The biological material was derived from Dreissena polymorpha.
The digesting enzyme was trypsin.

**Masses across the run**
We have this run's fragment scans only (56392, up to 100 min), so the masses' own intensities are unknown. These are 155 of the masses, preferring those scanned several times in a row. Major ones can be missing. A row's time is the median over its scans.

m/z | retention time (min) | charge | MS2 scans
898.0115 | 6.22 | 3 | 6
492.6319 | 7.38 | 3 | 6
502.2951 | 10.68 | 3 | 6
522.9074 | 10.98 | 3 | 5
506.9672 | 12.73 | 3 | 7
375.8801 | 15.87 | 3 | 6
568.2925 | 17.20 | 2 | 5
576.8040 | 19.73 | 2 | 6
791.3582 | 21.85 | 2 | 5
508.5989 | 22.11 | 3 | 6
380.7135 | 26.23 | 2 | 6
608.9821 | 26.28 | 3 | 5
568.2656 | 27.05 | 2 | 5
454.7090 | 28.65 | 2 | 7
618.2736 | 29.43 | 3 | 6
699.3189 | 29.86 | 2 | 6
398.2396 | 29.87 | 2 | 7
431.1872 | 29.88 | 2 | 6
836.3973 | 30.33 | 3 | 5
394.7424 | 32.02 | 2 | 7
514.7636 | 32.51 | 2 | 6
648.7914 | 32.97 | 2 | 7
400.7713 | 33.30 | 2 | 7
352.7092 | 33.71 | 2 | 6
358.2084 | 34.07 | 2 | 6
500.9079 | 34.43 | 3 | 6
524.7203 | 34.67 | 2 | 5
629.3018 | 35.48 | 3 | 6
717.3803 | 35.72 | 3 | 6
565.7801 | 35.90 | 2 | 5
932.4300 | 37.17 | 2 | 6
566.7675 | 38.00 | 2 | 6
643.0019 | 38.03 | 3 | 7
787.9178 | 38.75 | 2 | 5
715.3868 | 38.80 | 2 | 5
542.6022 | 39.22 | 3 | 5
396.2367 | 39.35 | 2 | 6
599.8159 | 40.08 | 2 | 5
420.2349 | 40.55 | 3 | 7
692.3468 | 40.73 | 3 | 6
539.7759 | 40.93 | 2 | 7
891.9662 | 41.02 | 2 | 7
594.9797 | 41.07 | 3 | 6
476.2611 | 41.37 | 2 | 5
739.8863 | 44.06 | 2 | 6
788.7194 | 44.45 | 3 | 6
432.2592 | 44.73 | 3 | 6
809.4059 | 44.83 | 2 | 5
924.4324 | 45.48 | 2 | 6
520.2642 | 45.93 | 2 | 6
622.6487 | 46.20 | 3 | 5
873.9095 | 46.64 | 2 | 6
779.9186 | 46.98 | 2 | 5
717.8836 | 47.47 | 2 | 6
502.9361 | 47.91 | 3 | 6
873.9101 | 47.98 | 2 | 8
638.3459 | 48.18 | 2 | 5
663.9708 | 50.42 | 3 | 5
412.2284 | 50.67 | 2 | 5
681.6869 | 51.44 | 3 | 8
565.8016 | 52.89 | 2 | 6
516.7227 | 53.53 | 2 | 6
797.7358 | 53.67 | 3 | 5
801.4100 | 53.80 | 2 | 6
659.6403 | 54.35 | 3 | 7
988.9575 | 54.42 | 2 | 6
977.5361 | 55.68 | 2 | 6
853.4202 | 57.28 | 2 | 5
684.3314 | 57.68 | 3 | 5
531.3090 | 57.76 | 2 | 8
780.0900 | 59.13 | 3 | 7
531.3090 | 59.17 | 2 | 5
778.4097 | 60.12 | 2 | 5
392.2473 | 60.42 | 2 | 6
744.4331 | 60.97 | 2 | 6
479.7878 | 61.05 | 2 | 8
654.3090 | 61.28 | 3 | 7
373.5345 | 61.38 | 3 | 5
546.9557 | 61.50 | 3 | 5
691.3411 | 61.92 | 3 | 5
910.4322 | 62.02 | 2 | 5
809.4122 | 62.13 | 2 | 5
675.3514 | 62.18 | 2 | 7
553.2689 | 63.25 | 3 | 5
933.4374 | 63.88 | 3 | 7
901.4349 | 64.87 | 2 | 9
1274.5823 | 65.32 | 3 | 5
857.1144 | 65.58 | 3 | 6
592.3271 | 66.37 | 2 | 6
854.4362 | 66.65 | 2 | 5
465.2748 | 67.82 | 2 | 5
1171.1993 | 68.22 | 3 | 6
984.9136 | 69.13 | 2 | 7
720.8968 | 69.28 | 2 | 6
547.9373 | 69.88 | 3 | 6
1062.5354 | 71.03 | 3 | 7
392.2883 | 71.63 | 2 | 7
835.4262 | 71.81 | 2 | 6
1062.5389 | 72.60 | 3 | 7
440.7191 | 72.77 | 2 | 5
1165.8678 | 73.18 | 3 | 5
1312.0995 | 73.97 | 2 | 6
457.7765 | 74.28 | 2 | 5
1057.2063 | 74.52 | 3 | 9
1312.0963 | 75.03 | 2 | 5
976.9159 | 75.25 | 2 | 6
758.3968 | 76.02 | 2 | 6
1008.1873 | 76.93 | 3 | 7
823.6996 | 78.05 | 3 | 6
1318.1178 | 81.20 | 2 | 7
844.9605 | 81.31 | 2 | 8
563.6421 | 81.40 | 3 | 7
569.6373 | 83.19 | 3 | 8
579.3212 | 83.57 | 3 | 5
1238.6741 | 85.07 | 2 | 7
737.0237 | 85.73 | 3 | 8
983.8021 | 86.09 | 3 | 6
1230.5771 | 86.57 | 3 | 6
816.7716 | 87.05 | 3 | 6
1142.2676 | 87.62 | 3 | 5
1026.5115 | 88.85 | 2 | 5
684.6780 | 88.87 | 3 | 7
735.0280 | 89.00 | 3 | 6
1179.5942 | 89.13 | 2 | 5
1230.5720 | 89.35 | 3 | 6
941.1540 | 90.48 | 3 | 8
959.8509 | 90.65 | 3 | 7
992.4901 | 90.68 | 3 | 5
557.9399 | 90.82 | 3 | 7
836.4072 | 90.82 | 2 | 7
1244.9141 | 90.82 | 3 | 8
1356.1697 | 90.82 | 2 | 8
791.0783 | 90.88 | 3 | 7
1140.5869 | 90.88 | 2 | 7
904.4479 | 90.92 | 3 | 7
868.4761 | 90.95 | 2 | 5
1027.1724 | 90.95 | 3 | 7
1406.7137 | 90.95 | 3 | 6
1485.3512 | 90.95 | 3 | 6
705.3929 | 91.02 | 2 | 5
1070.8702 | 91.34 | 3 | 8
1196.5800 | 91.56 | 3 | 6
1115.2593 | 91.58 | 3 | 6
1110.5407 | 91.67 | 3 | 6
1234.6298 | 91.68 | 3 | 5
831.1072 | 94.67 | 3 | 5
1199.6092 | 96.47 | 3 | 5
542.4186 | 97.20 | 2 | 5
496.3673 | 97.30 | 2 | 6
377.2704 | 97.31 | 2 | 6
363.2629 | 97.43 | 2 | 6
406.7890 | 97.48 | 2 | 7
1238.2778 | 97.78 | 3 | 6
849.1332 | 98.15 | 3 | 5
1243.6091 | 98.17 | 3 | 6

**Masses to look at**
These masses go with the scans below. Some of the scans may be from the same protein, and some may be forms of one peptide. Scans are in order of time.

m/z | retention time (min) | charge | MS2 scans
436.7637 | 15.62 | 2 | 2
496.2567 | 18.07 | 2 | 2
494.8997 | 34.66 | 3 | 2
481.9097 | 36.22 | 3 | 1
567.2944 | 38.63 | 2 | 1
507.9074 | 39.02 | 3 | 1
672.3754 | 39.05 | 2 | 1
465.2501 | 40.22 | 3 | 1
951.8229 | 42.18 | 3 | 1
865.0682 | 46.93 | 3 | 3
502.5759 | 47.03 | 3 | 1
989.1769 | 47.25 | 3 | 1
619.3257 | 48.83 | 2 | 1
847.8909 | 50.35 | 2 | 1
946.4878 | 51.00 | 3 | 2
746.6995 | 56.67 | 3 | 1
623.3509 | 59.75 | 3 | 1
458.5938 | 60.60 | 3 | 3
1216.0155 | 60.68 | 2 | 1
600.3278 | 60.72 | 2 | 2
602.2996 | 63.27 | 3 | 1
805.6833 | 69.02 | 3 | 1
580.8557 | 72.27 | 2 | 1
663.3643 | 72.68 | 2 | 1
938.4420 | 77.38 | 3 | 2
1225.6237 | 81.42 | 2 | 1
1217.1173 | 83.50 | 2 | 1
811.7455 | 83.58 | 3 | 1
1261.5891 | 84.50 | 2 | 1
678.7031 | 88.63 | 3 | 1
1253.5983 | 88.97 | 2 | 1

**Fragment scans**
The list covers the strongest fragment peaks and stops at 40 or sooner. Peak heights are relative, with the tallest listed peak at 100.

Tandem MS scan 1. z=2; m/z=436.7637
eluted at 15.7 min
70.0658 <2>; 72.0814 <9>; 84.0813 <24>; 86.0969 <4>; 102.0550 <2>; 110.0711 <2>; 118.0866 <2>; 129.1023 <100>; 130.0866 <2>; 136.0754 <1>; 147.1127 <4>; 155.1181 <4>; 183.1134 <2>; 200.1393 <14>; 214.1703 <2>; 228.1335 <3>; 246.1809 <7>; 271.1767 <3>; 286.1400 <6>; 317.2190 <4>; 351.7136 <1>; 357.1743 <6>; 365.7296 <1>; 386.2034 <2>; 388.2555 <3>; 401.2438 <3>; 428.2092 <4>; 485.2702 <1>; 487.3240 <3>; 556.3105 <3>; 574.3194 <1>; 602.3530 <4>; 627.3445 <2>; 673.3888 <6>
Labelled peaks:
118.0866 → y(1)
246.1809 → y(2)
317.2190 → y(3)
388.2555 → y(4)
487.3240 → y(5)
602.3530 → y(6)
673.3888 → y(7)
401.2438 → y(8)++
200.1393 → b(2)
271.1767 → b(3)
386.2034 → b(4)
485.2702 → b(5)
556.3105 → b(6)
627.3445 → b(7)
183.1134 → b(2)-NH3
286.1400 → internal ADV
357.1743 → internal ADVA
72.0814 → immonium V
84.0813 → immonium K-NH3
Top hit: AKADVAAKV
Probability correct: 99%

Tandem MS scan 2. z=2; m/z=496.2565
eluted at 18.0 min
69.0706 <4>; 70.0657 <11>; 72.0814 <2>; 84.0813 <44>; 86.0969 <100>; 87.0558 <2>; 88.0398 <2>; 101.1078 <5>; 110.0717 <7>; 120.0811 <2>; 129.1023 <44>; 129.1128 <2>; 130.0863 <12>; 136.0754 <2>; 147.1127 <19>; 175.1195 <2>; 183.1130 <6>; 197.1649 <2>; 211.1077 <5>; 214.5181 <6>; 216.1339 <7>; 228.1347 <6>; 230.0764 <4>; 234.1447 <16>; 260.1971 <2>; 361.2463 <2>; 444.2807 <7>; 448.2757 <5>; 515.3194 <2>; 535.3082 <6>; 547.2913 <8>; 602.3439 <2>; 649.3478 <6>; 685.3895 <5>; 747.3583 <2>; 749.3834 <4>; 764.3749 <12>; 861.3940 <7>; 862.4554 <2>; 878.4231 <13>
Labelled peaks:
147.1127 → y(1)
260.1971 → y(2)
361.2463 → y(3)
448.2757 → y(4)
535.3082 → y(5)
649.3478 → y(6)
764.3749 → y(7)
878.4231 → y(8)
228.1347 → b(2)
129.1023 → y(1)-H2O
130.0863 → y(1)-NH3
747.3583 → y(7)-NH3
861.3940 → y(8)-NH3
211.1077 → b(2)-NH3
230.0764 → internal ND
84.0813 → immonium K-NH3
86.0969 → immonium L/I
87.0558 → immonium N
88.0398 → immonium D
101.1078 → immonium K
Top hit: INDNSSTLK
Probability correct: 99%
Likely also present: KLM[+15.9949]SAPLSK/2 at m/z 495.79, with y(2) 234.1447, y(4) 444.2807, y(5) 515.3194, b(5) 547.2913, y(7) 749.3834

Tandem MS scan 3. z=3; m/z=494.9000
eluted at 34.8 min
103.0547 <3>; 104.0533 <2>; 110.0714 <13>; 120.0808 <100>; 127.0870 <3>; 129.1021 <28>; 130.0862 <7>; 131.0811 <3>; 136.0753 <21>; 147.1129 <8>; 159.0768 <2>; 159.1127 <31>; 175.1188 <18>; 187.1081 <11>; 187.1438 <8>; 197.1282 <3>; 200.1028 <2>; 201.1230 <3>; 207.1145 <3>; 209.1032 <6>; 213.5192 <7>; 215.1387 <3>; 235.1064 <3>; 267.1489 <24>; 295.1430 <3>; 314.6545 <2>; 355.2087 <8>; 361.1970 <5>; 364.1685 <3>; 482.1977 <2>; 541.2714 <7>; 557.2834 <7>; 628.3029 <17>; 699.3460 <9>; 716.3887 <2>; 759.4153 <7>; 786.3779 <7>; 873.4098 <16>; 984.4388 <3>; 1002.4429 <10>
Labelled peaks:
147.1129 → y(1)
355.2087 → y(3)
541.2714 → y(5)
628.3029 → y(6)
314.6545 → y(6)++
699.3460 → y(7)
786.3779 → y(8)
873.4098 → y(9)
1002.4429 → y(10)
295.1430 → b(2)
129.1021 → y(1)-H2O
130.0862 → y(1)-NH3
201.1230 → y(2)-NH3
984.4388 → y(10)-H2O
364.1685 → b(3)-H2O
267.1489 → a(2)
131.0811 → internal SA-CO
159.0768 → internal SA
159.1127 → internal SV-CO
187.1081 → internal SV
207.1145 → internal FS-CO
209.1032 → internal HA
235.1064 → internal FS
110.0714 → immonium H
120.0808 → immonium F
Top hit: FFSVESSASGEHAK
Probability correct: 99%

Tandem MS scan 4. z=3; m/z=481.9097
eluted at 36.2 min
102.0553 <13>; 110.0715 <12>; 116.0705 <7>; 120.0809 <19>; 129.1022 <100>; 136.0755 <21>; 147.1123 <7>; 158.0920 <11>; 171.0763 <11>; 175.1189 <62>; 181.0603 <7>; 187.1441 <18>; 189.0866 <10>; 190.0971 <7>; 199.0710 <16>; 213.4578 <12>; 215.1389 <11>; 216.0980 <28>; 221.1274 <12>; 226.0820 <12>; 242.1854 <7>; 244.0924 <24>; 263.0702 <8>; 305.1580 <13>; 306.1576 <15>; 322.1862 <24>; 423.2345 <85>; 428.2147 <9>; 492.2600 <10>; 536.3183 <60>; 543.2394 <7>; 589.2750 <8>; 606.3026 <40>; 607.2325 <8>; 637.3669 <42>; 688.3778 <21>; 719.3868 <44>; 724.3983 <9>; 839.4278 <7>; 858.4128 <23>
Labelled peaks:
175.1189 → y(1)
322.1862 → y(2)
423.2345 → y(3)
536.3183 → y(4)
637.3669 → y(5)
724.3983 → y(6)
839.4278 → y(7)
242.1854 → b(2)
158.0920 → y(1)-NH3
305.1580 → y(2)-NH3
120.0809 → immonium F
Top hit: IKDTM[+15.9949]DSTLTFR
Probability correct: 98%

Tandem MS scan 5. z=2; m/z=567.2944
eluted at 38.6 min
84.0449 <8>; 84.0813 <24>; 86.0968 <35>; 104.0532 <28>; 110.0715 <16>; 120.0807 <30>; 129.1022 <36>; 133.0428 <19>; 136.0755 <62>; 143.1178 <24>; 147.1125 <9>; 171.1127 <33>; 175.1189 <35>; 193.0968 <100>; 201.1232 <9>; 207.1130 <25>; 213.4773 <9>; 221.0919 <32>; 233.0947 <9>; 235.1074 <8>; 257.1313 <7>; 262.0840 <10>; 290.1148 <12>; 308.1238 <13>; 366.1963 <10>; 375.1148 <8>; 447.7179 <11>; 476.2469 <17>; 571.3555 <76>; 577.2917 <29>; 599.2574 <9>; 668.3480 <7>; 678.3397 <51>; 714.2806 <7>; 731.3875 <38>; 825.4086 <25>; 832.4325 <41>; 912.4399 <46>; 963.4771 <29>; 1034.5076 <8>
Labelled peaks:
175.1189 → y(1)
571.3555 → y(5)
731.3875 → y(6)
366.1963 → y(6)++
832.4325 → y(7)
963.4771 → y(8)
1034.5076 → y(9)
171.1127 → b(2)
143.1178 → a(2)
104.0532 → immonium M
133.0428 → immonium C(cam)
Top hit: VAMTC[+57.0215]PVVTR
Probability correct: 99%
Likely also present: GYSFTTTAER/2 at m/z 566.77, with b(2) 221.0919, b(3) 308.1238, y(4) 476.2469, y(5) 577.2917, y(6) 678.3397, y(7) 825.4086, y(8) 912.4399

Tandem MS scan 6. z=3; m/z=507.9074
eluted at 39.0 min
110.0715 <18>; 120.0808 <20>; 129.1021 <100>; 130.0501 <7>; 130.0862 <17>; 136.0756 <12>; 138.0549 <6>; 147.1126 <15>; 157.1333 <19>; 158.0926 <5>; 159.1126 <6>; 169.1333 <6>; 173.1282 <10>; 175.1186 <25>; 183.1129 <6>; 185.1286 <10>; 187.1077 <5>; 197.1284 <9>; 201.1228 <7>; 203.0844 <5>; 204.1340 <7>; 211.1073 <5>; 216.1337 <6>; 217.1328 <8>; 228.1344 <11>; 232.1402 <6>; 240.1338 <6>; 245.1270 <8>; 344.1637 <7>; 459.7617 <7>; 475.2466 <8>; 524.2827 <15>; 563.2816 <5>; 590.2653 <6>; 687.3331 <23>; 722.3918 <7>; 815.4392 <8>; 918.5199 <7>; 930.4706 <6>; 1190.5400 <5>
Labelled peaks:
175.1186 → y(1)
524.2827 → y(4)
687.3331 → y(5)
815.4392 → y(6)
930.4706 → y(7)
1190.5400 → y(9)
185.1286 → b(2)
158.0926 → y(1)-NH3
157.1333 → a(2)
136.0756 → immonium Y
Top hit: LAM[+15.9949]MEDKYSVYR
Probability correct: 80%
Also possible: LAMM[+15.9949]EDKYSVYR, 20%
Localization is not certain.

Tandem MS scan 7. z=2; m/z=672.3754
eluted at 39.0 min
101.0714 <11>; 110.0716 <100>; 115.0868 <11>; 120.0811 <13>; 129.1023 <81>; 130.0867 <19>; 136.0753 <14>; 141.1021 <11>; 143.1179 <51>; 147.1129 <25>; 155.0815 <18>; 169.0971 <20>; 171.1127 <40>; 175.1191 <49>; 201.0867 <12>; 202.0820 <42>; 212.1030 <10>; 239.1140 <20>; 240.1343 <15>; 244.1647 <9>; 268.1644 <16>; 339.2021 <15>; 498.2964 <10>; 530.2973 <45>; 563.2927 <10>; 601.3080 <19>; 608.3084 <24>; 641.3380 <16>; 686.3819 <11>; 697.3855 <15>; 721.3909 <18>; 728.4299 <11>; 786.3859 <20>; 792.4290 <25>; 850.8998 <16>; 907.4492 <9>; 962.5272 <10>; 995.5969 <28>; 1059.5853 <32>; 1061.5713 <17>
Labelled peaks:
147.1129 → y(1)
608.3084 → y(5)
721.3909 → y(6)
792.4290 → y(7)
962.5272 → y(9)
1059.5853 → y(10)
530.2973 → y(10)++
171.1127 → b(2)
129.1023 → y(1)-H2O
130.0867 → y(1)-NH3
728.4299 → y(7)-CH4SO
498.2964 → y(10)-CH4SO++
143.1179 → a(2)
268.1644 → internal PGL
339.2021 → internal PGLA
Top hit: GLNPGLAIGEM[+15.9949]KK
Probability correct: 90%

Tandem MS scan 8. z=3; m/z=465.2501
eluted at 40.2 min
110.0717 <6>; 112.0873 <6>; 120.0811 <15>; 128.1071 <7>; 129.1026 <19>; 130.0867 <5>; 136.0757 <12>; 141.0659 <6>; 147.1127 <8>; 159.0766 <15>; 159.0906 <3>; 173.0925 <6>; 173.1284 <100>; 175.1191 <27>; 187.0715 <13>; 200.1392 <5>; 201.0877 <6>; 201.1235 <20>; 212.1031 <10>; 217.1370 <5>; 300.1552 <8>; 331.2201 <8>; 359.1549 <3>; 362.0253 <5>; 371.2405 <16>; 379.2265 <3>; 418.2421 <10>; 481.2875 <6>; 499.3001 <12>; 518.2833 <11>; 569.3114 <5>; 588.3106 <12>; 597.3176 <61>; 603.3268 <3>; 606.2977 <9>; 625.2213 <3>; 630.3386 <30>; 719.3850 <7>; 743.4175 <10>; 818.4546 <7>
Labelled peaks:
175.1191 → y(1)
331.2201 → y(2)
418.2421 → y(6)++
518.2833 → y(8)++
597.3176 → y(10)++
201.1235 → b(2)
606.2977 → y(4)-NH3
719.3850 → y(5)-NH3
818.4546 → y(6)-NH3
588.3106 → y(10)-H2O++
173.1284 → a(2)
141.0659 → internal GT-H2O
159.0766 → internal GT
173.0925 → internal TA
201.0877 → internal AE
300.1552 → internal AEV
359.1549 → internal GTAE
112.0873 → immonium R-NH3
136.0757 → immonium Y
Top hit: SLGTAEVIYERR
Probability correct: 90%

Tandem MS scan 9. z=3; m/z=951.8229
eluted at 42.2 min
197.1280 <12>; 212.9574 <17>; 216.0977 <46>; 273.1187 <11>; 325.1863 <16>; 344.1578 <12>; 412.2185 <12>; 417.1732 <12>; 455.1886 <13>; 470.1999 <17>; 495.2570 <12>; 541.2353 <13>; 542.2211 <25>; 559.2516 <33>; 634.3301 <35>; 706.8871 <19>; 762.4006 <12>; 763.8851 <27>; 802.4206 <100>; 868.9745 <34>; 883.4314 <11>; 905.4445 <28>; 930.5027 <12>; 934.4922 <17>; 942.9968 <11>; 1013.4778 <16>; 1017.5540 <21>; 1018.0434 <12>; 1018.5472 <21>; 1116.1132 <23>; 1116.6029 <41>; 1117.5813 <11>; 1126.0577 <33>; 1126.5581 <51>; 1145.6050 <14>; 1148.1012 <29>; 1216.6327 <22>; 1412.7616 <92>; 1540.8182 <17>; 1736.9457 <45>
Labelled peaks:
634.3301 → y(6)
802.4206 → y(8)
1017.5540 → y(10)
1145.6050 → y(11)
1216.6327 → y(12)
1412.7616 → y(14)
706.8871 → y(14)++
1540.8182 → y(15)
1736.9457 → y(17)
868.9745 → y(17)++
1148.1012 → y(22)++
216.0977 → b(2)
417.1732 → b(4)
559.2516 → b(6)
762.4006 → y(15)-NH3++
470.1999 → b(5)-H2O
541.2353 → b(6)-H2O
542.2211 → b(6)-NH3
197.1280 → internal PV
273.1187 → internal NSA
325.1863 → internal PVQ
344.1578 → internal NSAA
412.2185 → internal PVSQ
Top hit: NTNSAAPVSQM[+15.9949]PVQPVAQSKPAPGFGTR
Probability correct: 90%

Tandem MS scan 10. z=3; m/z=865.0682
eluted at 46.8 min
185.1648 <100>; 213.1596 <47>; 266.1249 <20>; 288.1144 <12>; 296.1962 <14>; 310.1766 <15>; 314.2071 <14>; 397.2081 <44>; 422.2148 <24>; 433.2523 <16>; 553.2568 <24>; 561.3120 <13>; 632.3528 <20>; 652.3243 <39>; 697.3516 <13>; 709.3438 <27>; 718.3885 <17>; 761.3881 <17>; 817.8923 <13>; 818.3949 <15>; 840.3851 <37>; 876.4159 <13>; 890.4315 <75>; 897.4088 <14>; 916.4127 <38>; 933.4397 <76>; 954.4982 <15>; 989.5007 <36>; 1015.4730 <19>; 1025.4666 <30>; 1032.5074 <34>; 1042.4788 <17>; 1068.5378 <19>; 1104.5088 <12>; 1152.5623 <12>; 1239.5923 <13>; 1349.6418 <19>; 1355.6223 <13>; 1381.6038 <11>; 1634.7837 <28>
Labelled peaks: no ion series assigned
Top hit: no reliable match
Several fragments fit a peptide of similar m/z: VITADSGNTVGDLSGHNGTVNSVSYK/3 at m/z 864.76, with b(2) 213.1596, y(2) 310.1766, b(3) 314.2071, y(3) 397.2081, y(6) 697.3516, y(10) 1068.5378, y(13) 1349.6418, y(16) 1634.7837

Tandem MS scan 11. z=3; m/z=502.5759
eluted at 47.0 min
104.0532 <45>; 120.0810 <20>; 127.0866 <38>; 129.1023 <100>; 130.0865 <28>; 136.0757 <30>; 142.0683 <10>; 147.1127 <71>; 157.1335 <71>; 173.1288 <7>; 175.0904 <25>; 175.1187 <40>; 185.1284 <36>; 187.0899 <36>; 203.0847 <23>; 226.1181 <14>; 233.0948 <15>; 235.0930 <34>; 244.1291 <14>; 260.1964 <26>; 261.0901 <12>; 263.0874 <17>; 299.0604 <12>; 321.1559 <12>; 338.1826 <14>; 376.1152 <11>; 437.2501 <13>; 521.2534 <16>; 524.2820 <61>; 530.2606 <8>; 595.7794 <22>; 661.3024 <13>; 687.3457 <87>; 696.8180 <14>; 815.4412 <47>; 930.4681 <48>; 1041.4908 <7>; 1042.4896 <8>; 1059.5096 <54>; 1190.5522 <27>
Labelled peaks:
175.1187 → y(1)
338.1826 → y(2)
437.2501 → y(3)
524.2820 → y(4)
687.3457 → y(5)
815.4412 → y(6)
930.4681 → y(7)
1059.5096 → y(8)
530.2606 → y(8)++
1190.5522 → y(9)
595.7794 → y(9)++
661.3024 → y(10)++
696.8180 → y(11)++
185.1284 → b(2)
321.1559 → y(2)-NH3
1041.4908 → y(8)-H2O
1042.4896 → y(8)-NH3
521.2534 → y(8)-H2O++
157.1335 → a(2)
175.0904 → internal AM-CO
203.0847 → internal AM
233.0948 → internal ME-CO
235.0930 → internal MM-CO
244.1291 → internal DK
261.0901 → internal ME
263.0874 → internal MM
376.1152 → internal MED
104.0532 → immonium M
136.0757 → immonium Y
Top hit: LAMMEDKYSVYR
Probability correct: 99%

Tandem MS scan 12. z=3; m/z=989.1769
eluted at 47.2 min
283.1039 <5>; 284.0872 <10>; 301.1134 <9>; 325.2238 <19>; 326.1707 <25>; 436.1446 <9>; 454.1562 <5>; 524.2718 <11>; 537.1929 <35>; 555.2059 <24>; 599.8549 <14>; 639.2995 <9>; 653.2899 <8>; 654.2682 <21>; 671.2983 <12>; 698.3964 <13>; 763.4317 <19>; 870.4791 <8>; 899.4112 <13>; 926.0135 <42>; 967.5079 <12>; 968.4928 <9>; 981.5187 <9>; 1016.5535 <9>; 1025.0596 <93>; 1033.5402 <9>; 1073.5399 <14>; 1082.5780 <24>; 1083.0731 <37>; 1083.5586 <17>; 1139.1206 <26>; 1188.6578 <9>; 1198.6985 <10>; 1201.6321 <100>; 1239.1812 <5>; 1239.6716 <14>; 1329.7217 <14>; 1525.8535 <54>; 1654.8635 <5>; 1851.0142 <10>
Labelled peaks:
698.3964 → y(7)
870.4791 → y(9)
1033.5402 → y(10)
1201.6321 → y(12)
1329.7217 → y(13)
1525.8535 → y(15)
763.4317 → y(15)++
1851.0142 → y(18)
926.0135 → y(18)++
1025.0596 → y(20)++
1082.5780 → y(21)++
1139.1206 → y(22)++
1188.6578 → y(23)++
1239.1812 → y(24)++
301.1134 → b(3)
1016.5535 → y(20)-NH3++
283.1039 → b(3)-H2O
284.0872 → b(3)-NH3
671.2983 → b(7)-H2O
899.4112 → b(9)-H2O
325.2238 → internal PVK
326.1707 → internal IDP
524.2718 → internal PTPVE
1083.0731 → y(21)++ isotope
Top hit: QGDSTTVIDPTPVEPVKPAYTAPSRPGGK
Probability correct: 99%

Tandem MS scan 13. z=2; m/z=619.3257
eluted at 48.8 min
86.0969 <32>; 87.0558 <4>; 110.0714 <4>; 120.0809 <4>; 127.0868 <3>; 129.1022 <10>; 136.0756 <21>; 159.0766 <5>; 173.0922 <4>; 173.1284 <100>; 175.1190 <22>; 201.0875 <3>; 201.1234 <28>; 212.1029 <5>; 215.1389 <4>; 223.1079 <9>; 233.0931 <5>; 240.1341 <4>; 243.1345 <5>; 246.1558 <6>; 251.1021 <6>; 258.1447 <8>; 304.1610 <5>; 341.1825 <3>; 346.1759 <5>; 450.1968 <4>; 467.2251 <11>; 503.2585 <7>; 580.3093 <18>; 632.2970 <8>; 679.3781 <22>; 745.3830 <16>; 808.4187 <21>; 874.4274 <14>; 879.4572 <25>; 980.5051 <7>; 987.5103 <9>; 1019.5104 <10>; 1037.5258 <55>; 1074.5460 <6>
Labelled peaks:
175.1190 → y(1)
304.1610 → y(2)
467.2251 → y(3)
580.3093 → y(4)
679.3781 → y(5)
808.4187 → y(6)
879.4572 → y(7)
980.5051 → y(8)
1037.5258 → y(9)
201.1234 → b(2)
258.1447 → b(3)
450.1968 → y(3)-NH3
1019.5104 → y(9)-H2O
240.1341 → b(3)-H2O
341.1825 → b(4)-H2O
173.1284 → a(2)
159.0766 → internal GT
173.0922 → internal TA
201.0875 → internal AE
86.0969 → immonium L/I
136.0756 → immonium Y
Top hit: SLGTAEVIYER
Probability correct: 99%
Likely also present: YSLELEQEAR/2 at m/z 619.31, with y(2) 246.1558, b(2) 251.1021, y(4) 503.2585, y(5) 632.2970, y(6) 745.3830, y(7) 874.4274, y(8) 987.5103, y(9) 1074.5460

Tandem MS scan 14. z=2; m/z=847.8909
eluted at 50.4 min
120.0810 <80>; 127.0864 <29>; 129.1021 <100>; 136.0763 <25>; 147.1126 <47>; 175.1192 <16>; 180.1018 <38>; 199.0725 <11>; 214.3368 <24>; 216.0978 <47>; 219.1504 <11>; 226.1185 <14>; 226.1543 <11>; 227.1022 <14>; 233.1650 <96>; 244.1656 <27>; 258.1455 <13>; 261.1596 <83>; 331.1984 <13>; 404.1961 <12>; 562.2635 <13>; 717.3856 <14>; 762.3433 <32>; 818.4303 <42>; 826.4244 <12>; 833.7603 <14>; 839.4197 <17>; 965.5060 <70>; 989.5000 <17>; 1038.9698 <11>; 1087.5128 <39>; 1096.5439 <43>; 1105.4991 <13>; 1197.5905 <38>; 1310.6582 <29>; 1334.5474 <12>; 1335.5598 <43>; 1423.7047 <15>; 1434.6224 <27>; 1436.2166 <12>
Labelled peaks:
147.1126 → y(1)
244.1656 → y(2)
404.1961 → y(3)
562.2635 → y(5)
762.3433 → y(7)
1334.5474 → y(12)
261.1596 → b(2)
129.1021 → y(1)-H2O
226.1543 → y(2)-H2O
233.1650 → a(2)
120.0810 → immonium F
1335.5598 → y(12) isotope
Top hit: IFVDDENVEAASC[+57.0215]PK as its M+1 isotope
Probability correct: 98%

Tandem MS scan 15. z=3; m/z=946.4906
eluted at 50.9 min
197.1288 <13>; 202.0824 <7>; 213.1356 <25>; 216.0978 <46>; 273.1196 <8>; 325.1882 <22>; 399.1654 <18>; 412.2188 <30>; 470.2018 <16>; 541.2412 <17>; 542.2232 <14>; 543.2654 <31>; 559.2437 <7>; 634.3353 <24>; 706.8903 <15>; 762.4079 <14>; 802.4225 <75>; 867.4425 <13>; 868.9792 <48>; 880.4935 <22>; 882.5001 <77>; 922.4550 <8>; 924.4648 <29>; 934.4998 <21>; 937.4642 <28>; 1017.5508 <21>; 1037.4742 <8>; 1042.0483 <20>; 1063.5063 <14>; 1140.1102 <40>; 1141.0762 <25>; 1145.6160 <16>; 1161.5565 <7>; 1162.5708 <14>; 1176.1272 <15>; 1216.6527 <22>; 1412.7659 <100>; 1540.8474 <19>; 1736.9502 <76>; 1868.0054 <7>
Compared with scan 9, this peptide measures about 16.00 Da lighter. The peaks in common include that scan's y(10), y(11), y(12), y(14), y(14)++, y(15), y(17) and y(17)++. Shifted by that mass, divided by the ion's charge: that scan's y(22)++ to 1140.1102.
Labelled peaks:
634.3353 → y(6)
802.4225 → y(8)
1017.5508 → y(10)
1145.6160 → y(11)
1216.6527 → y(12)
1412.7659 → y(14)
706.8903 → y(14)++
1540.8474 → y(15)
1736.9502 → y(17)
868.9792 → y(17)++
1868.0054 → y(18)
934.4998 → y(18)++
1042.0483 → y(20)++
1140.1102 → y(22)++
216.0978 → b(2)
559.2437 → b(6)
762.4079 → y(15)-NH3++
399.1654 → b(4)-H2O
470.2018 → b(5)-H2O
541.2412 → b(6)-H2O
542.2232 → b(6)-NH3
197.1288 → internal PV
202.0824 → internal NS
273.1196 → internal NSA
325.1882 → internal PVQ
412.2188 → internal PVSQ
543.2654 → internal PVSQM
Top hit: NTNSAAPVSQMPVQPVAQSKPAPGFGTR
Probability correct: 90%

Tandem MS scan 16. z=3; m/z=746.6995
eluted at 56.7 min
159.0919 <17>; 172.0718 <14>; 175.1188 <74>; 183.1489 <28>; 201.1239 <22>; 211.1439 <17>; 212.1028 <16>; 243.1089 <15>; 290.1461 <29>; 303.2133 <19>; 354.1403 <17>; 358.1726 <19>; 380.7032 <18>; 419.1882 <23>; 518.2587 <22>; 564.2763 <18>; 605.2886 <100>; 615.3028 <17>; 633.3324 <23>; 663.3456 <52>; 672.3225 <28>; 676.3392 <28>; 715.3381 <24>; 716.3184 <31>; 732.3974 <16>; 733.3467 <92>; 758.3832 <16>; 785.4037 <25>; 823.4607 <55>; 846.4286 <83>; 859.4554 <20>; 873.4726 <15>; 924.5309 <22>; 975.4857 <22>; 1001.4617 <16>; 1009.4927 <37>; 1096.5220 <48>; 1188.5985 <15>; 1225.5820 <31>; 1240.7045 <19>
Labelled peaks: no ion series assigned
Top hit: none found

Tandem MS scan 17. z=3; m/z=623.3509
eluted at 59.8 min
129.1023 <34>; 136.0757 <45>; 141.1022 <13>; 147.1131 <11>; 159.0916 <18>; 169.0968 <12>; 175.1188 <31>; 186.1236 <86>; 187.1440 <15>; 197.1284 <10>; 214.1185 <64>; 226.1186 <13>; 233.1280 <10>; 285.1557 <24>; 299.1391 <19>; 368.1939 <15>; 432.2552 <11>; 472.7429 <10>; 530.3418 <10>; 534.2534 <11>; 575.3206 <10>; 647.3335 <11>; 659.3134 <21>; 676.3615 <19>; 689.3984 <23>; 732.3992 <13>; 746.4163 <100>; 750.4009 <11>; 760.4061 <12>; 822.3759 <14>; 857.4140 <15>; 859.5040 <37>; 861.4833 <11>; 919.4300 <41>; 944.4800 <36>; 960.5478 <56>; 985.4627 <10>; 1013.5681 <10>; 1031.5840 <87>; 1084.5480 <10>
Labelled peaks: no ion series assigned
Top hit: unassigned

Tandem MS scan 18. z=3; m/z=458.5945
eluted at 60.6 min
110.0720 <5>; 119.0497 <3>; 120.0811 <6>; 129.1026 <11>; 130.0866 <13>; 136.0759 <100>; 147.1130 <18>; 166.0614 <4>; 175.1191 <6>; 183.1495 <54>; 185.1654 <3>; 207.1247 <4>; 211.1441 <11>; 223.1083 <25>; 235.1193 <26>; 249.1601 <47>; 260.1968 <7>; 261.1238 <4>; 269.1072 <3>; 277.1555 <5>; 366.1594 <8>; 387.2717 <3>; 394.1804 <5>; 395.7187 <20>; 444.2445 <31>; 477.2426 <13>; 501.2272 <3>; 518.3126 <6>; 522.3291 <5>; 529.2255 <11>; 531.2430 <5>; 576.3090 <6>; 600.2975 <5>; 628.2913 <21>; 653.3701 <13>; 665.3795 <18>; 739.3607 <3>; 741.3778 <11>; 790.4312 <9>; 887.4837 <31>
Labelled peaks:
147.1130 → y(1)
260.1968 → y(2)
522.3291 → y(4)
653.3701 → y(5)
790.4312 → y(6)
395.7187 → y(6)++
887.4837 → y(7)
444.2445 → y(7)++
277.1555 → b(2)
129.1026 → y(1)-H2O
130.0866 → y(1)-NH3
249.1601 → a(2)
183.1495 → internal PL-CO
207.1247 → internal PH-CO
211.1441 → internal PL
235.1193 → internal PH
261.1238 → internal YP
269.1072 → internal HM
366.1594 → internal PHM
394.1804 → internal MYV
529.2255 → internal PHMY
531.2430 → internal HMYV
628.2913 → internal PHMYV
739.3607 → internal PLPHMY
741.3778 → internal PHMYVI
110.0720 → immonium H
136.0759 → immonium Y
Top hit: IYPLPHMYVIK
Probability correct: 99%

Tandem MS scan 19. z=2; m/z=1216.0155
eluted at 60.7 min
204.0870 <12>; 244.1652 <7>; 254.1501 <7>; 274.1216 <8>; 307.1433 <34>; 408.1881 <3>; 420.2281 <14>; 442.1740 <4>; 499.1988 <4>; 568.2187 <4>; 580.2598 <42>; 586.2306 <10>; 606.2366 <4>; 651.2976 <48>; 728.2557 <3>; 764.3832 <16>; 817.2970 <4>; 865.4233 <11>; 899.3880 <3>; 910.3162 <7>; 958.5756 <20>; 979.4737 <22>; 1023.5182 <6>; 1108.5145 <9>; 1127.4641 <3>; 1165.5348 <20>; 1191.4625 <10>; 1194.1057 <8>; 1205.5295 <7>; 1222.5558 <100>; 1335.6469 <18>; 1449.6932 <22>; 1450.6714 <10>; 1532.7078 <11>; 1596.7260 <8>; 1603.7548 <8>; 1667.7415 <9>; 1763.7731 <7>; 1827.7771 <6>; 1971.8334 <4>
Labelled peaks:
307.1433 → y(2)
420.2281 → y(3)
580.2598 → y(4)
651.2976 → y(5)
764.3832 → y(6)
865.4233 → y(7)
979.4737 → y(8)
1108.5145 → y(9)
1165.5348 → y(10)
1222.5558 → y(11)
1335.6469 → y(12)
1449.6932 → y(13)
1596.7260 → y(14)
1667.7415 → y(15)
1827.7771 → y(16)
1971.8334 → y(18)
1205.5295 → y(11)-NH3
1603.7548 → y(15)-CH4SO
442.1740 → b(4)-H2O
499.1988 → b(5)-H2O
586.2306 → b(6)-H2O
817.2970 → b(8)-H2O
1191.4625 → b(11)-H2O
274.1216 → internal IC[+57.0215]
Top hit: EGIC[+57.0215]GSC[+57.0215]AM[+15.9949]NIGGENTLAC[+57.0215]LC[+57.0215]K
Probability correct: 99%

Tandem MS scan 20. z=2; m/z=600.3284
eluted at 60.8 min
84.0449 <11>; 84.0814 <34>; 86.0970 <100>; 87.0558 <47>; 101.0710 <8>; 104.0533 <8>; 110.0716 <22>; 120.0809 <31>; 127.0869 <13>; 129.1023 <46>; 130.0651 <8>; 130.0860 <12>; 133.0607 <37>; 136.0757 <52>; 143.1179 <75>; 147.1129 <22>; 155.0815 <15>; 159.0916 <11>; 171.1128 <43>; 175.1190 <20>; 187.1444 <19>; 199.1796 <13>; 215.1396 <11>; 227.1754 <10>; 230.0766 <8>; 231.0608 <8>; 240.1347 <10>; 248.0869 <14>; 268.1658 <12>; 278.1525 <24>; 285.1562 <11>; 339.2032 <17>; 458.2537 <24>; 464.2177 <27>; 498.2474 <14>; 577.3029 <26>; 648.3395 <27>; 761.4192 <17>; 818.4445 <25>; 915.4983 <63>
Against scan 7, this peptide measures about 144.09 Da lighter. Shared peaks include that scan's b(2) and y(1). Shifted by that mass: that scan's y(5) to 464.2177 (y(4) here), y(6) to 577.3029 (y(5) here), y(7) to 648.3395 (y(6) here), y(9) to 818.4445 (y(8) here), y(10) to 915.4983 (y(9) here).
Labelled peaks:
147.1129 → y(1)
278.1525 → y(2)
464.2177 → y(4)
577.3029 → y(5)
648.3395 → y(6)
761.4192 → y(7)
818.4445 → y(8)
915.4983 → y(9)
458.2537 → y(9)++
171.1128 → b(2)
285.1562 → b(3)
129.1023 → y(1)-H2O
130.0860 → y(1)-NH3
143.1179 → a(2)
127.0869 → internal PG-CO
155.0815 → internal PG
268.1658 → internal PGL
339.2032 → internal PGLA
84.0449 → immonium E-H2O
84.0814 → immonium K-NH3
86.0970 → immonium L/I
87.0558 → immonium N
104.0533 → immonium M
Top hit: GLNPGLAIGEMK
Probability correct: 99%

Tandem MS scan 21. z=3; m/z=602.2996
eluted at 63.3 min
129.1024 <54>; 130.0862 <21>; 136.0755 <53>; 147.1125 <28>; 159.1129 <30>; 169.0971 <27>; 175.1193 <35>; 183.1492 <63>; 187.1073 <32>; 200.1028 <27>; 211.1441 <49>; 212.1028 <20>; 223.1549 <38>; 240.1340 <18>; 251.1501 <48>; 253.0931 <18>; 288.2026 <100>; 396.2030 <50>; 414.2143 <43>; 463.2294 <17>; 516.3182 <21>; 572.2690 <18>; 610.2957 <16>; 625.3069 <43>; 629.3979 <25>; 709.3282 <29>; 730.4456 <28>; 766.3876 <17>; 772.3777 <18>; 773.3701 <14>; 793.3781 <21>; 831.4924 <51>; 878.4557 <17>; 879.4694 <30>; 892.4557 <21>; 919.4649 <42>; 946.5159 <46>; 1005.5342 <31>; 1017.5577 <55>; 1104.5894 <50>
Labelled peaks:
147.1125 → y(1)
572.2690 → y(4)
709.3282 → y(5)
919.4649 → y(7)
251.1501 → b(2)
414.2143 → b(3)
625.3069 → b(5)
772.3777 → b(6)
129.1024 → y(1)-H2O
130.0862 → y(1)-NH3
396.2030 → b(3)-H2O
223.1549 → a(2)
463.2294 → internal PLHD
610.2957 → internal PLHDF
136.0755 → immonium Y
Top hit: HLYPNFNPLHDFYK
Probability correct: 99%

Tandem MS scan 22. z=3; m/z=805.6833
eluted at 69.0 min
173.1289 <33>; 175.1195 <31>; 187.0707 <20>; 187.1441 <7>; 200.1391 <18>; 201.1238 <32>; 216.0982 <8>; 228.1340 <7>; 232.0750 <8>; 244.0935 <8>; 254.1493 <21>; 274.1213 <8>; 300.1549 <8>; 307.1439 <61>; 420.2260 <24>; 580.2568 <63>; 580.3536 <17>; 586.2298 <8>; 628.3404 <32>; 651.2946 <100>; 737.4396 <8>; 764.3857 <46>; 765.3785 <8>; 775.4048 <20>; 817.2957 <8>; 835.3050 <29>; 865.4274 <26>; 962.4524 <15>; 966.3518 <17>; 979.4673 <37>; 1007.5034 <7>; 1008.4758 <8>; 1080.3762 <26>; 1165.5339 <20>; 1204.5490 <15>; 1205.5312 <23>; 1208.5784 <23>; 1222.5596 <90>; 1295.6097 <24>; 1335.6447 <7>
Relative to scan 19, this peptide measures about 15.99 Da lighter. Shared peaks include that scan's y(4), y(5), y(6), y(7), y(8), y(10), y(11) and y(12).
Labelled peaks:
307.1439 → y(2)
420.2260 → y(3)
580.2568 → y(4)
651.2946 → y(5)
764.3857 → y(6)
865.4274 → y(7)
979.4673 → y(8)
1165.5339 → y(10)
1222.5596 → y(11)
1335.6447 → y(12)
187.0707 → b(2)
300.1549 → b(3)
835.3050 → b(8)
966.3518 → b(9)
1080.3762 → b(10)
962.4524 → y(8)-NH3
1204.5490 → y(11)-H2O
1205.5312 → y(11)-NH3
586.2298 → b(6)-H2O
817.2957 → b(8)-H2O
200.1391 → internal NI-CO
216.0982 → internal NT
228.1340 → internal NI
232.0750 → internal C[+57.0215]A
244.0935 → internal EN
274.1213 → internal IC[+57.0215]
Top hit: EGIC[+57.0215]GSC[+57.0215]AMNIGGENTLAC[+57.0215]LC[+57.0215]K
Probability correct: 99%

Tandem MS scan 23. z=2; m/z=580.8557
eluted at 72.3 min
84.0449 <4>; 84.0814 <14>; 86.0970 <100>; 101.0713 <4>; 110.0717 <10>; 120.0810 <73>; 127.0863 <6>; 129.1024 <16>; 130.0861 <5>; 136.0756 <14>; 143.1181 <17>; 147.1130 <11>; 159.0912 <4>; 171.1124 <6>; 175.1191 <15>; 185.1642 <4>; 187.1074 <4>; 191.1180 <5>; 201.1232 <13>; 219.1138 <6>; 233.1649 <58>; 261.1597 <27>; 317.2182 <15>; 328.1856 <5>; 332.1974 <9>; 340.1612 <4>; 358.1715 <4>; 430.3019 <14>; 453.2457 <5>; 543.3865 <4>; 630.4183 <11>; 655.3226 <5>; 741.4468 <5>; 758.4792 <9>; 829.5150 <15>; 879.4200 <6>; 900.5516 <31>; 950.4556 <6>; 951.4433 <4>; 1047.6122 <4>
Labelled peaks:
147.1130 → y(1)
317.2182 → y(3)
430.3019 → y(4)
543.3865 → y(5)
630.4183 → y(6)
758.4792 → y(7)
829.5150 → y(8)
900.5516 → y(9)
1047.6122 → y(10)
261.1597 → b(2)
332.1974 → b(3)
129.1024 → y(1)-H2O
130.0861 → y(1)-NH3
741.4468 → y(7)-NH3
233.1649 → a(2)
143.1181 → internal IG-CO
171.1124 → internal IG
191.1180 → internal FA-CO
201.1232 → internal SI
219.1138 → internal FA
358.1715 → internal AAQS
84.0449 → immonium Q-NH3
84.0814 → immonium K-NH3
86.0970 → immonium L/I
101.0713 → immonium Q
120.0810 → immonium F
Top hit: LFAAQSIIGLK
Probability correct: 99%

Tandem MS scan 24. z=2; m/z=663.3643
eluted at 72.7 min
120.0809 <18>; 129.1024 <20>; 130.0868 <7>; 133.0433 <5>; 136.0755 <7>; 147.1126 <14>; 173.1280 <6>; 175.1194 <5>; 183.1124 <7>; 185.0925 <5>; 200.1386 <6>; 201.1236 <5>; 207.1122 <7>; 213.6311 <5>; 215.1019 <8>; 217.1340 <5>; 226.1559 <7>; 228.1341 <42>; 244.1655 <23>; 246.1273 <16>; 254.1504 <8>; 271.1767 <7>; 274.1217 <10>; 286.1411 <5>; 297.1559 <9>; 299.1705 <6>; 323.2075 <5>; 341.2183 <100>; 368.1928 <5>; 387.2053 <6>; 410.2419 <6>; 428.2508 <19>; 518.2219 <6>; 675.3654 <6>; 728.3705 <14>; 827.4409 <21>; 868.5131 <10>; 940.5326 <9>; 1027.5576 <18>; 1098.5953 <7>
Labelled peaks:
147.1126 → y(1)
244.1655 → y(2)
341.2183 → y(3)
428.2508 → y(4)
728.3705 → y(6)
827.4409 → y(7)
940.5326 → y(8)
1027.5576 → y(9)
1098.5953 → y(10)
228.1341 → b(3)
299.1705 → b(4)
129.1024 → y(1)-H2O
130.0868 → y(1)-NH3
226.1559 → y(2)-H2O
323.2075 → y(3)-H2O
410.2419 → y(4)-H2O
368.1928 → b(5)-H2O
200.1386 → a(3)
271.1767 → a(4)
173.1280 → internal SI-CO
183.1124 → internal SI-H2O
185.0925 → internal SP
201.1236 → internal SI
Top hit: GGLASIVNWSPPK
Probability correct: 99%

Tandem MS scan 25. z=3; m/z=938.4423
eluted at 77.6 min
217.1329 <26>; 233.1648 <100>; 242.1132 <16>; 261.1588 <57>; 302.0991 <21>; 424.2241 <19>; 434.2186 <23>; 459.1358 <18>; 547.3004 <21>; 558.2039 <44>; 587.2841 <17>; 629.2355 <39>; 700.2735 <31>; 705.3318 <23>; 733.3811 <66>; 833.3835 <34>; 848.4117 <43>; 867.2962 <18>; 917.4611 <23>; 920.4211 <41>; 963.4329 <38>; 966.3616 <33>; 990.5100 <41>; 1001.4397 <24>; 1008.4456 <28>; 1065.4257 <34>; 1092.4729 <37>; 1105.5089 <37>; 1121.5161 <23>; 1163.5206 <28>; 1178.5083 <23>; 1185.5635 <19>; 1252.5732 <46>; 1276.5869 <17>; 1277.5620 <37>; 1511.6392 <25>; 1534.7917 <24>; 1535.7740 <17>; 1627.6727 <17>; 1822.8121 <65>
Labelled peaks:
434.2186 → y(3)
547.3004 → y(4)
733.3811 → y(5)
848.4117 → y(6)
963.4329 → y(7)
1092.4729 → y(8)
1163.5206 → y(9)
1277.5620 → y(10)
1511.6392 → y(12)
1822.8121 → y(15)
1276.5869 → y(22)++
261.1588 → b(2)
424.2241 → b(3)
990.5100 → b(9)
1535.7740 → b(14)
233.1648 → a(2)
Top hit: FLYATTVGHPVDSFNAEDDWLQMR as its M+1 isotope
Probability correct: 99%

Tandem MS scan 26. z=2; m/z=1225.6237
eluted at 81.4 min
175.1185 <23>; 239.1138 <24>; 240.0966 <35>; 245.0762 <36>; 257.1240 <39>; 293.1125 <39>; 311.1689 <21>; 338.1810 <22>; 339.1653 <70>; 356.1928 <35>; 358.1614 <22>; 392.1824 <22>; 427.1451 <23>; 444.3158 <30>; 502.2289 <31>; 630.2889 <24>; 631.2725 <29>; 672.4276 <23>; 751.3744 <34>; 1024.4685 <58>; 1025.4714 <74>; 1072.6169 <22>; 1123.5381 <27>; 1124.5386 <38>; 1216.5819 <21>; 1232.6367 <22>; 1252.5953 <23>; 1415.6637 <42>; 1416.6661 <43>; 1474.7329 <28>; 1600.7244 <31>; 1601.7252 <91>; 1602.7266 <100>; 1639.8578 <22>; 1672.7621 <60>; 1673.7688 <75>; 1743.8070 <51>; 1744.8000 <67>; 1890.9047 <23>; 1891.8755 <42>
Labelled peaks:
444.3158 → y(4)
672.4276 → y(6)
1072.6169 → y(10)
1232.6367 → y(11)
1474.7329 → y(13)
257.1240 → b(2)
356.1928 → b(3)
239.1138 → b(2)-H2O
240.0966 → b(2)-NH3
338.1810 → b(3)-H2O
339.1653 → b(3)-NH3
502.2289 → b(4)-NH3
630.2889 → b(5)-H2O
631.2725 → b(5)-NH3
1216.5819 → precursor-NH3++
392.1824 → internal VYE
Top hit: QQVYEVDLNQC[+57.0215]GPM[+15.9949]VLDALIK as its M+1 isotope
Probability correct: 90%

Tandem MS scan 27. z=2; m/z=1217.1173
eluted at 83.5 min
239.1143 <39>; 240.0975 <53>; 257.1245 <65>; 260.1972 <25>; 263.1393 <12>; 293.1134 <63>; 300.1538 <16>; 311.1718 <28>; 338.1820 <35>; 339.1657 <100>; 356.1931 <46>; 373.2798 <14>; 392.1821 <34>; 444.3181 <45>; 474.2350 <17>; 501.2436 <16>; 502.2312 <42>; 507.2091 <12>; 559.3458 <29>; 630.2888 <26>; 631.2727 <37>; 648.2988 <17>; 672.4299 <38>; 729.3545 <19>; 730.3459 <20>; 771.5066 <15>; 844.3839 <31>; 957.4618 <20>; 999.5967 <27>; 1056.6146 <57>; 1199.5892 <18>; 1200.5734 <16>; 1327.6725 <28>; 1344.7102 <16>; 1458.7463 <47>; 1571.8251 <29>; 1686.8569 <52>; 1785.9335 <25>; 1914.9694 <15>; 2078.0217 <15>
Labelled peaks:
260.1972 → y(2)
373.2798 → y(3)
444.3181 → y(4)
559.3458 → y(5)
672.4299 → y(6)
999.5967 → y(9)
1056.6146 → y(10)
1344.7102 → y(12)
1458.7463 → y(13)
1571.8251 → y(14)
1686.8569 → y(15)
1785.9335 → y(16)
1914.9694 → y(17)
2078.0217 → y(18)
257.1245 → b(2)
356.1931 → b(3)
648.2988 → b(5)
1327.6725 → y(12)-NH3
239.1143 → b(2)-H2O
240.0975 → b(2)-NH3
338.1820 → b(3)-H2O
339.1657 → b(3)-NH3
501.2436 → b(4)-H2O
502.2312 → b(4)-NH3
630.2888 → b(5)-H2O
631.2727 → b(5)-NH3
729.3545 → b(6)-H2O
730.3459 → b(6)-NH3
844.3839 → b(7)-H2O
957.4618 → b(8)-H2O
263.1393 → internal VY
293.1134 → internal YE
300.1538 → internal LDA
392.1821 → internal VYE
507.2091 → internal YEVD
Top hit: QQVYEVDLNQC[+57.0215]GPMVLDALIK
Probability correct: 99%

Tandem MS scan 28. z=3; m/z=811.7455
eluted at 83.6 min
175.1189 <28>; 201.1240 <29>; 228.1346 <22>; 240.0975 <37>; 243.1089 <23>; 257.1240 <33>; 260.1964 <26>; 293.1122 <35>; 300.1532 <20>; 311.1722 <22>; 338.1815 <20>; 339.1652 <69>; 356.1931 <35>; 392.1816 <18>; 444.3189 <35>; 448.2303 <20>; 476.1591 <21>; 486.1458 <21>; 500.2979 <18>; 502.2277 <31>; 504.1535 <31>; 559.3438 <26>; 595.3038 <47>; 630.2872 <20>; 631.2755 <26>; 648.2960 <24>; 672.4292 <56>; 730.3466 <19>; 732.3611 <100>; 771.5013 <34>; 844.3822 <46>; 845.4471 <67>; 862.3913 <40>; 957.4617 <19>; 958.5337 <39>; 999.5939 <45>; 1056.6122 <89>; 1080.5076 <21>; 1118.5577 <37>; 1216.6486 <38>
The same neutral mass as scan 27, in a different charge state and at about the same time. Recurring here: that scan's b(3), b(5), y(2), y(4), y(5), y(6), y(9) and y(10).
Labelled peaks:
260.1964 → y(2)
444.3189 → y(4)
559.3438 → y(5)
672.4292 → y(6)
771.5013 → y(7)
999.5939 → y(9)
500.2979 → y(9)++
1056.6122 → y(10)
1216.6486 → y(11)
257.1240 → b(2)
356.1931 → b(3)
648.2960 → b(5)
862.3913 → b(7)
240.0975 → b(2)-NH3
338.1815 → b(3)-H2O
339.1652 → b(3)-NH3
502.2277 → b(4)-NH3
630.2872 → b(5)-H2O
631.2755 → b(5)-NH3
730.3466 → b(6)-NH3
844.3822 → b(7)-H2O
957.4617 → b(8)-H2O
228.1346 → internal QV
243.1089 → internal NQ
293.1122 → internal YE
300.1532 → internal LDA
392.1816 → internal VYE
Top hit: QQVYEVDLNQC[+57.0215]GPMVLDALIK
Probability correct: 99%

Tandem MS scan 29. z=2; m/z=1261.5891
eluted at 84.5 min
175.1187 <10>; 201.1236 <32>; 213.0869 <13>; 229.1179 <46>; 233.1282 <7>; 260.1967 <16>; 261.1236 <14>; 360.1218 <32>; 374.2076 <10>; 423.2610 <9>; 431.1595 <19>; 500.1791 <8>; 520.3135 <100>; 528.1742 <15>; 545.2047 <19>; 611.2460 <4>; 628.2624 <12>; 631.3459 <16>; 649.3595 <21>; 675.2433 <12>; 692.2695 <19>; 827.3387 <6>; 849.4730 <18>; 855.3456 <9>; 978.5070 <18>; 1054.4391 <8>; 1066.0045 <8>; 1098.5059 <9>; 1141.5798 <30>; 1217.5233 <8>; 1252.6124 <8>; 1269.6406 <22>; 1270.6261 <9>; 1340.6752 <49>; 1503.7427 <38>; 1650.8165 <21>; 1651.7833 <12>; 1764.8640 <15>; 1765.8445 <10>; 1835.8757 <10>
Labelled peaks:
260.1967 → y(2)
423.2610 → y(3)
520.3135 → y(4)
649.3595 → y(5)
849.4730 → y(7)
978.5070 → y(8)
1141.5798 → y(9)
1269.6406 → y(10)
1340.6752 → y(11)
1503.7427 → y(12)
1650.8165 → y(13)
1764.8640 → y(14)
1835.8757 → y(15)
229.1179 → b(2)
631.3459 → y(5)-H2O
855.3456 → b(8)-NH3
201.1236 → a(2)
213.0869 → internal PD
233.1282 → internal PY-CO
261.1236 → internal PY
360.1218 → internal PDM[+15.9949]
374.2076 → internal PYL
431.1595 → internal PDM[+15.9949]A
545.2047 → internal PDM[+15.9949]AN
692.2695 → internal PDM[+15.9949]ANF
Top hit: DLVPDM[+15.9949]ANFYAQYESIEPYLK
Probability correct: 99%

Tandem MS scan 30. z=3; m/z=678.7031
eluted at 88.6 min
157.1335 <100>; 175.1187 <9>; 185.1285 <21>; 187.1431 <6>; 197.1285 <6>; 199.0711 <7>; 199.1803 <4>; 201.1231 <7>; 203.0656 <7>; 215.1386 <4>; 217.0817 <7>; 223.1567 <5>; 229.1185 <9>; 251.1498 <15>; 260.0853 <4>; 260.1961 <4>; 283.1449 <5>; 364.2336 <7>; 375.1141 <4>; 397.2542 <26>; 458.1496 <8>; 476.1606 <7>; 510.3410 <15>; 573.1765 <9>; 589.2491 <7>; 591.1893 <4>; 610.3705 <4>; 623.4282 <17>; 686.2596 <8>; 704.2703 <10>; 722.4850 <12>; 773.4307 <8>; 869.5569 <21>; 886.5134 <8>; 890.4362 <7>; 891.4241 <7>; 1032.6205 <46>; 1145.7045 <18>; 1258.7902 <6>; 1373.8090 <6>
Labelled peaks: no ion series assigned
Top hit: no peptide assigned

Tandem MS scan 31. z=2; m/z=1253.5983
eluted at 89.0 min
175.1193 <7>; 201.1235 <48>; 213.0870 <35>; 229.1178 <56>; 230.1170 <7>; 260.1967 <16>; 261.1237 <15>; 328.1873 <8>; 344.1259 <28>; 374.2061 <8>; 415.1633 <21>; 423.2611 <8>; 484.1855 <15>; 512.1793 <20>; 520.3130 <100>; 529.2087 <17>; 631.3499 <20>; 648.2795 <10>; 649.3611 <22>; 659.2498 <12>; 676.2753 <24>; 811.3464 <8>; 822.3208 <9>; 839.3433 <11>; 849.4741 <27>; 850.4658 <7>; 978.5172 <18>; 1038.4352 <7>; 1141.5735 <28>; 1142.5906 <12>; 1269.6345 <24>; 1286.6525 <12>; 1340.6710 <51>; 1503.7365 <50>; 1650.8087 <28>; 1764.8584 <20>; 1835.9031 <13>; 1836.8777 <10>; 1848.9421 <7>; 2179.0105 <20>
Against scan 29, the neutral mass is about 15.98 Da lighter. The peaks in common include that scan's y(8), y(9), y(10), y(11), y(12), y(13), y(14) and y(15).
Labelled peaks:
260.1967 → y(2)
423.2611 → y(3)
520.3130 → y(4)
649.3611 → y(5)
849.4741 → y(7)
978.5172 → y(8)
1141.5735 → y(9)
1269.6345 → y(10)
1340.6710 → y(11)
1503.7365 → y(12)
1650.8087 → y(13)
1764.8584 → y(14)
1835.9031 → y(15)
2179.0105 → y(18)
229.1178 → b(2)
328.1873 → b(3)
631.3499 → y(5)-H2O
201.1235 → a(2)
213.0870 → internal PD
261.1237 → internal PY
344.1259 → internal PDM
374.2061 → internal PYL
415.1633 → internal PDMA
529.2087 → internal PDMAN
676.2753 → internal PDMANF
Top hit: DLVPDMANFYAQYESIEPYLK
Probability correct: 99%

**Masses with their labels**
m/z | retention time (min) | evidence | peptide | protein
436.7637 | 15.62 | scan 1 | AKADVAAKV | Succinate dehydrogenase [ubiquinone] iron-sulfur subunit, mitochondrial (A0A9D4JRV0)
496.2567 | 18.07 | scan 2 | INDNSSTLK | Succinate dehydrogenase [ubiquinone] iron-sulfur subunit, mitochondrial (A0A9D4JRV0)
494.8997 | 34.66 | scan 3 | FFSVESSASGEHAK | Uncharacterized protein (A0A9D4HLR2)
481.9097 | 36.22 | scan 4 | IKDTM[+15.9949]DSTLTFR | Succinate dehydrogenase [ubiquinone] iron-sulfur subunit, mitochondrial (A0A9D4JRV0)
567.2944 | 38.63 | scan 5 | VAMTC[+57.0215]PVVTR | Heme-binding protein 2 (A0A9D4H5Q2)
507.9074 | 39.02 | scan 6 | LAM[+15.9949]MEDKYSVYR (site uncertain) | Succinate dehydrogenase [ubiquinone] iron-sulfur subunit, mitochondrial (A0A9D4JRV0)
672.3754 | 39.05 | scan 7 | GLNPGLAIGEM[+15.9949]KK | Succinate dehydrogenase [ubiquinone] iron-sulfur subunit, mitochondrial (A0A9D4JRV0)
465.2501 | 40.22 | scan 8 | SLGTAEVIYERR | RRM domain-containing protein (A0A9D4RKU4)
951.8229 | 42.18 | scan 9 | NTNSAAPVSQM[+15.9949]PVQPVAQSKPAPGFGTR | Ras GTPase-activating protein-binding protein 2 (A0A9D4LUI1)
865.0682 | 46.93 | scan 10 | not assigned | -
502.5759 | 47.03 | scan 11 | LAMMEDKYSVYR | Succinate dehydrogenase [ubiquinone] iron-sulfur subunit, mitochondrial (A0A9D4JRV0)
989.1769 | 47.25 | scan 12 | QGDSTTVIDPTPVEPVKPAYTAPSRPGGK | Coatomer subunit delta (A0A9D3YJ31)
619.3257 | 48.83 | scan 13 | SLGTAEVIYER | RRM domain-containing protein (A0A9D4RKU4)
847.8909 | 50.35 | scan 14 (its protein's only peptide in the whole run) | IFVDDENVEAASC[+57.0215]PK as its M+1 isotope | RRM domain-containing protein (A0A9D4DXL5) (rests on one peptide)
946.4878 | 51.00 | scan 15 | NTNSAAPVSQMPVQPVAQSKPAPGFGTR | Ras GTPase-activating protein-binding protein 2 (A0A9D4LUI1)
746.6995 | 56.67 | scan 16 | not assigned | -
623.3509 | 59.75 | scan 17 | not assigned | -
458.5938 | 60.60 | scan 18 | IYPLPHMYVIK | Succinate dehydrogenase [ubiquinone] iron-sulfur subunit, mitochondrial (A0A9D4JRV0)
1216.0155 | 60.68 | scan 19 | EGIC[+57.0215]GSC[+57.0215]AM[+15.9949]NIGGENTLAC[+57.0215]LC[+57.0215]K | Succinate dehydrogenase [ubiquinone] iron-sulfur subunit, mitochondrial (A0A9D4JRV0)
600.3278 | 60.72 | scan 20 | GLNPGLAIGEMK | Succinate dehydrogenase [ubiquinone] iron-sulfur subunit, mitochondrial (A0A9D4JRV0)
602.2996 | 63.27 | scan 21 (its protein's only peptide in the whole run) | HLYPNFNPLHDFYK | VPS10 domain-containing protein (A0A9D4NCQ9) (rests on one peptide)
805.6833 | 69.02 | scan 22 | EGIC[+57.0215]GSC[+57.0215]AMNIGGENTLAC[+57.0215]LC[+57.0215]K | Succinate dehydrogenase [ubiquinone] iron-sulfur subunit, mitochondrial (A0A9D4JRV0)
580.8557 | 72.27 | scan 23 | LFAAQSIIGLK | Coatomer subunit delta (A0A9D3YJ31)
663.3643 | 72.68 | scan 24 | GGLASIVNWSPPK | Uncharacterized protein (A0A9D4RA92)
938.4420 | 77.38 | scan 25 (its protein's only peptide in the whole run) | FLYATTVGHPVDSFNAEDDWLQMR as its M+1 isotope | VPS10 domain-containing protein (A0A9D4NCQ9) (rests on one peptide)
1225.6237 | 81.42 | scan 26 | QQVYEVDLNQC[+57.0215]GPM[+15.9949]VLDALIK as its M+1 isotope | Succinate dehydrogenase [ubiquinone] iron-sulfur subunit, mitochondrial (A0A9D4JRV0)
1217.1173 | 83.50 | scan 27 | QQVYEVDLNQC[+57.0215]GPMVLDALIK | Succinate dehydrogenase [ubiquinone] iron-sulfur subunit, mitochondrial (A0A9D4JRV0)
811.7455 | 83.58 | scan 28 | QQVYEVDLNQC[+57.0215]GPMVLDALIK | Succinate dehydrogenase [ubiquinone] iron-sulfur subunit, mitochondrial (A0A9D4JRV0)
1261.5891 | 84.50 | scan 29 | DLVPDM[+15.9949]ANFYAQYESIEPYLK | Succinate dehydrogenase [ubiquinone] iron-sulfur subunit, mitochondrial (A0A9D4JRV0)
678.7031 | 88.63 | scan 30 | not assigned | -
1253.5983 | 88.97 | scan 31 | DLVPDMANFYAQYESIEPYLK | Succinate dehydrogenase [ubiquinone] iron-sulfur subunit, mitochondrial (A0A9D4JRV0)

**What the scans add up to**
- Scans 1, 2, 4, 6, 7, 11, 18, 19, 20, 22, 26, 27, 28, 29 and 31: 10 peptides of Succinate dehydrogenase [ubiquinone] iron-sulfur subunit, mitochondrial (DPMN_124049, A0A9D4JRV0). These scans cover residues 55-87, 92-154, 229-240, 254-266 and 278-286 of its 286 residues.
- Scans 8 and 13: 2 peptides of RRM domain-containing protein (DPMN_034332, A0A9D4RKU4). These scans cover residues 47-58 of its 172 residues.
- Scans 12 and 23: 2 peptides of Coatomer subunit delta (DPMN_076445, A0A9D3YJ31). These scans cover residues 178-206 and 320-330 of its 494 residues.
- Scans 21 and 25: 2 peptides of VPS10 domain-containing protein (DPMN_016320, A0A9D4NCQ9). These scans cover residues 226-249 and 314-327 of its 410 residues.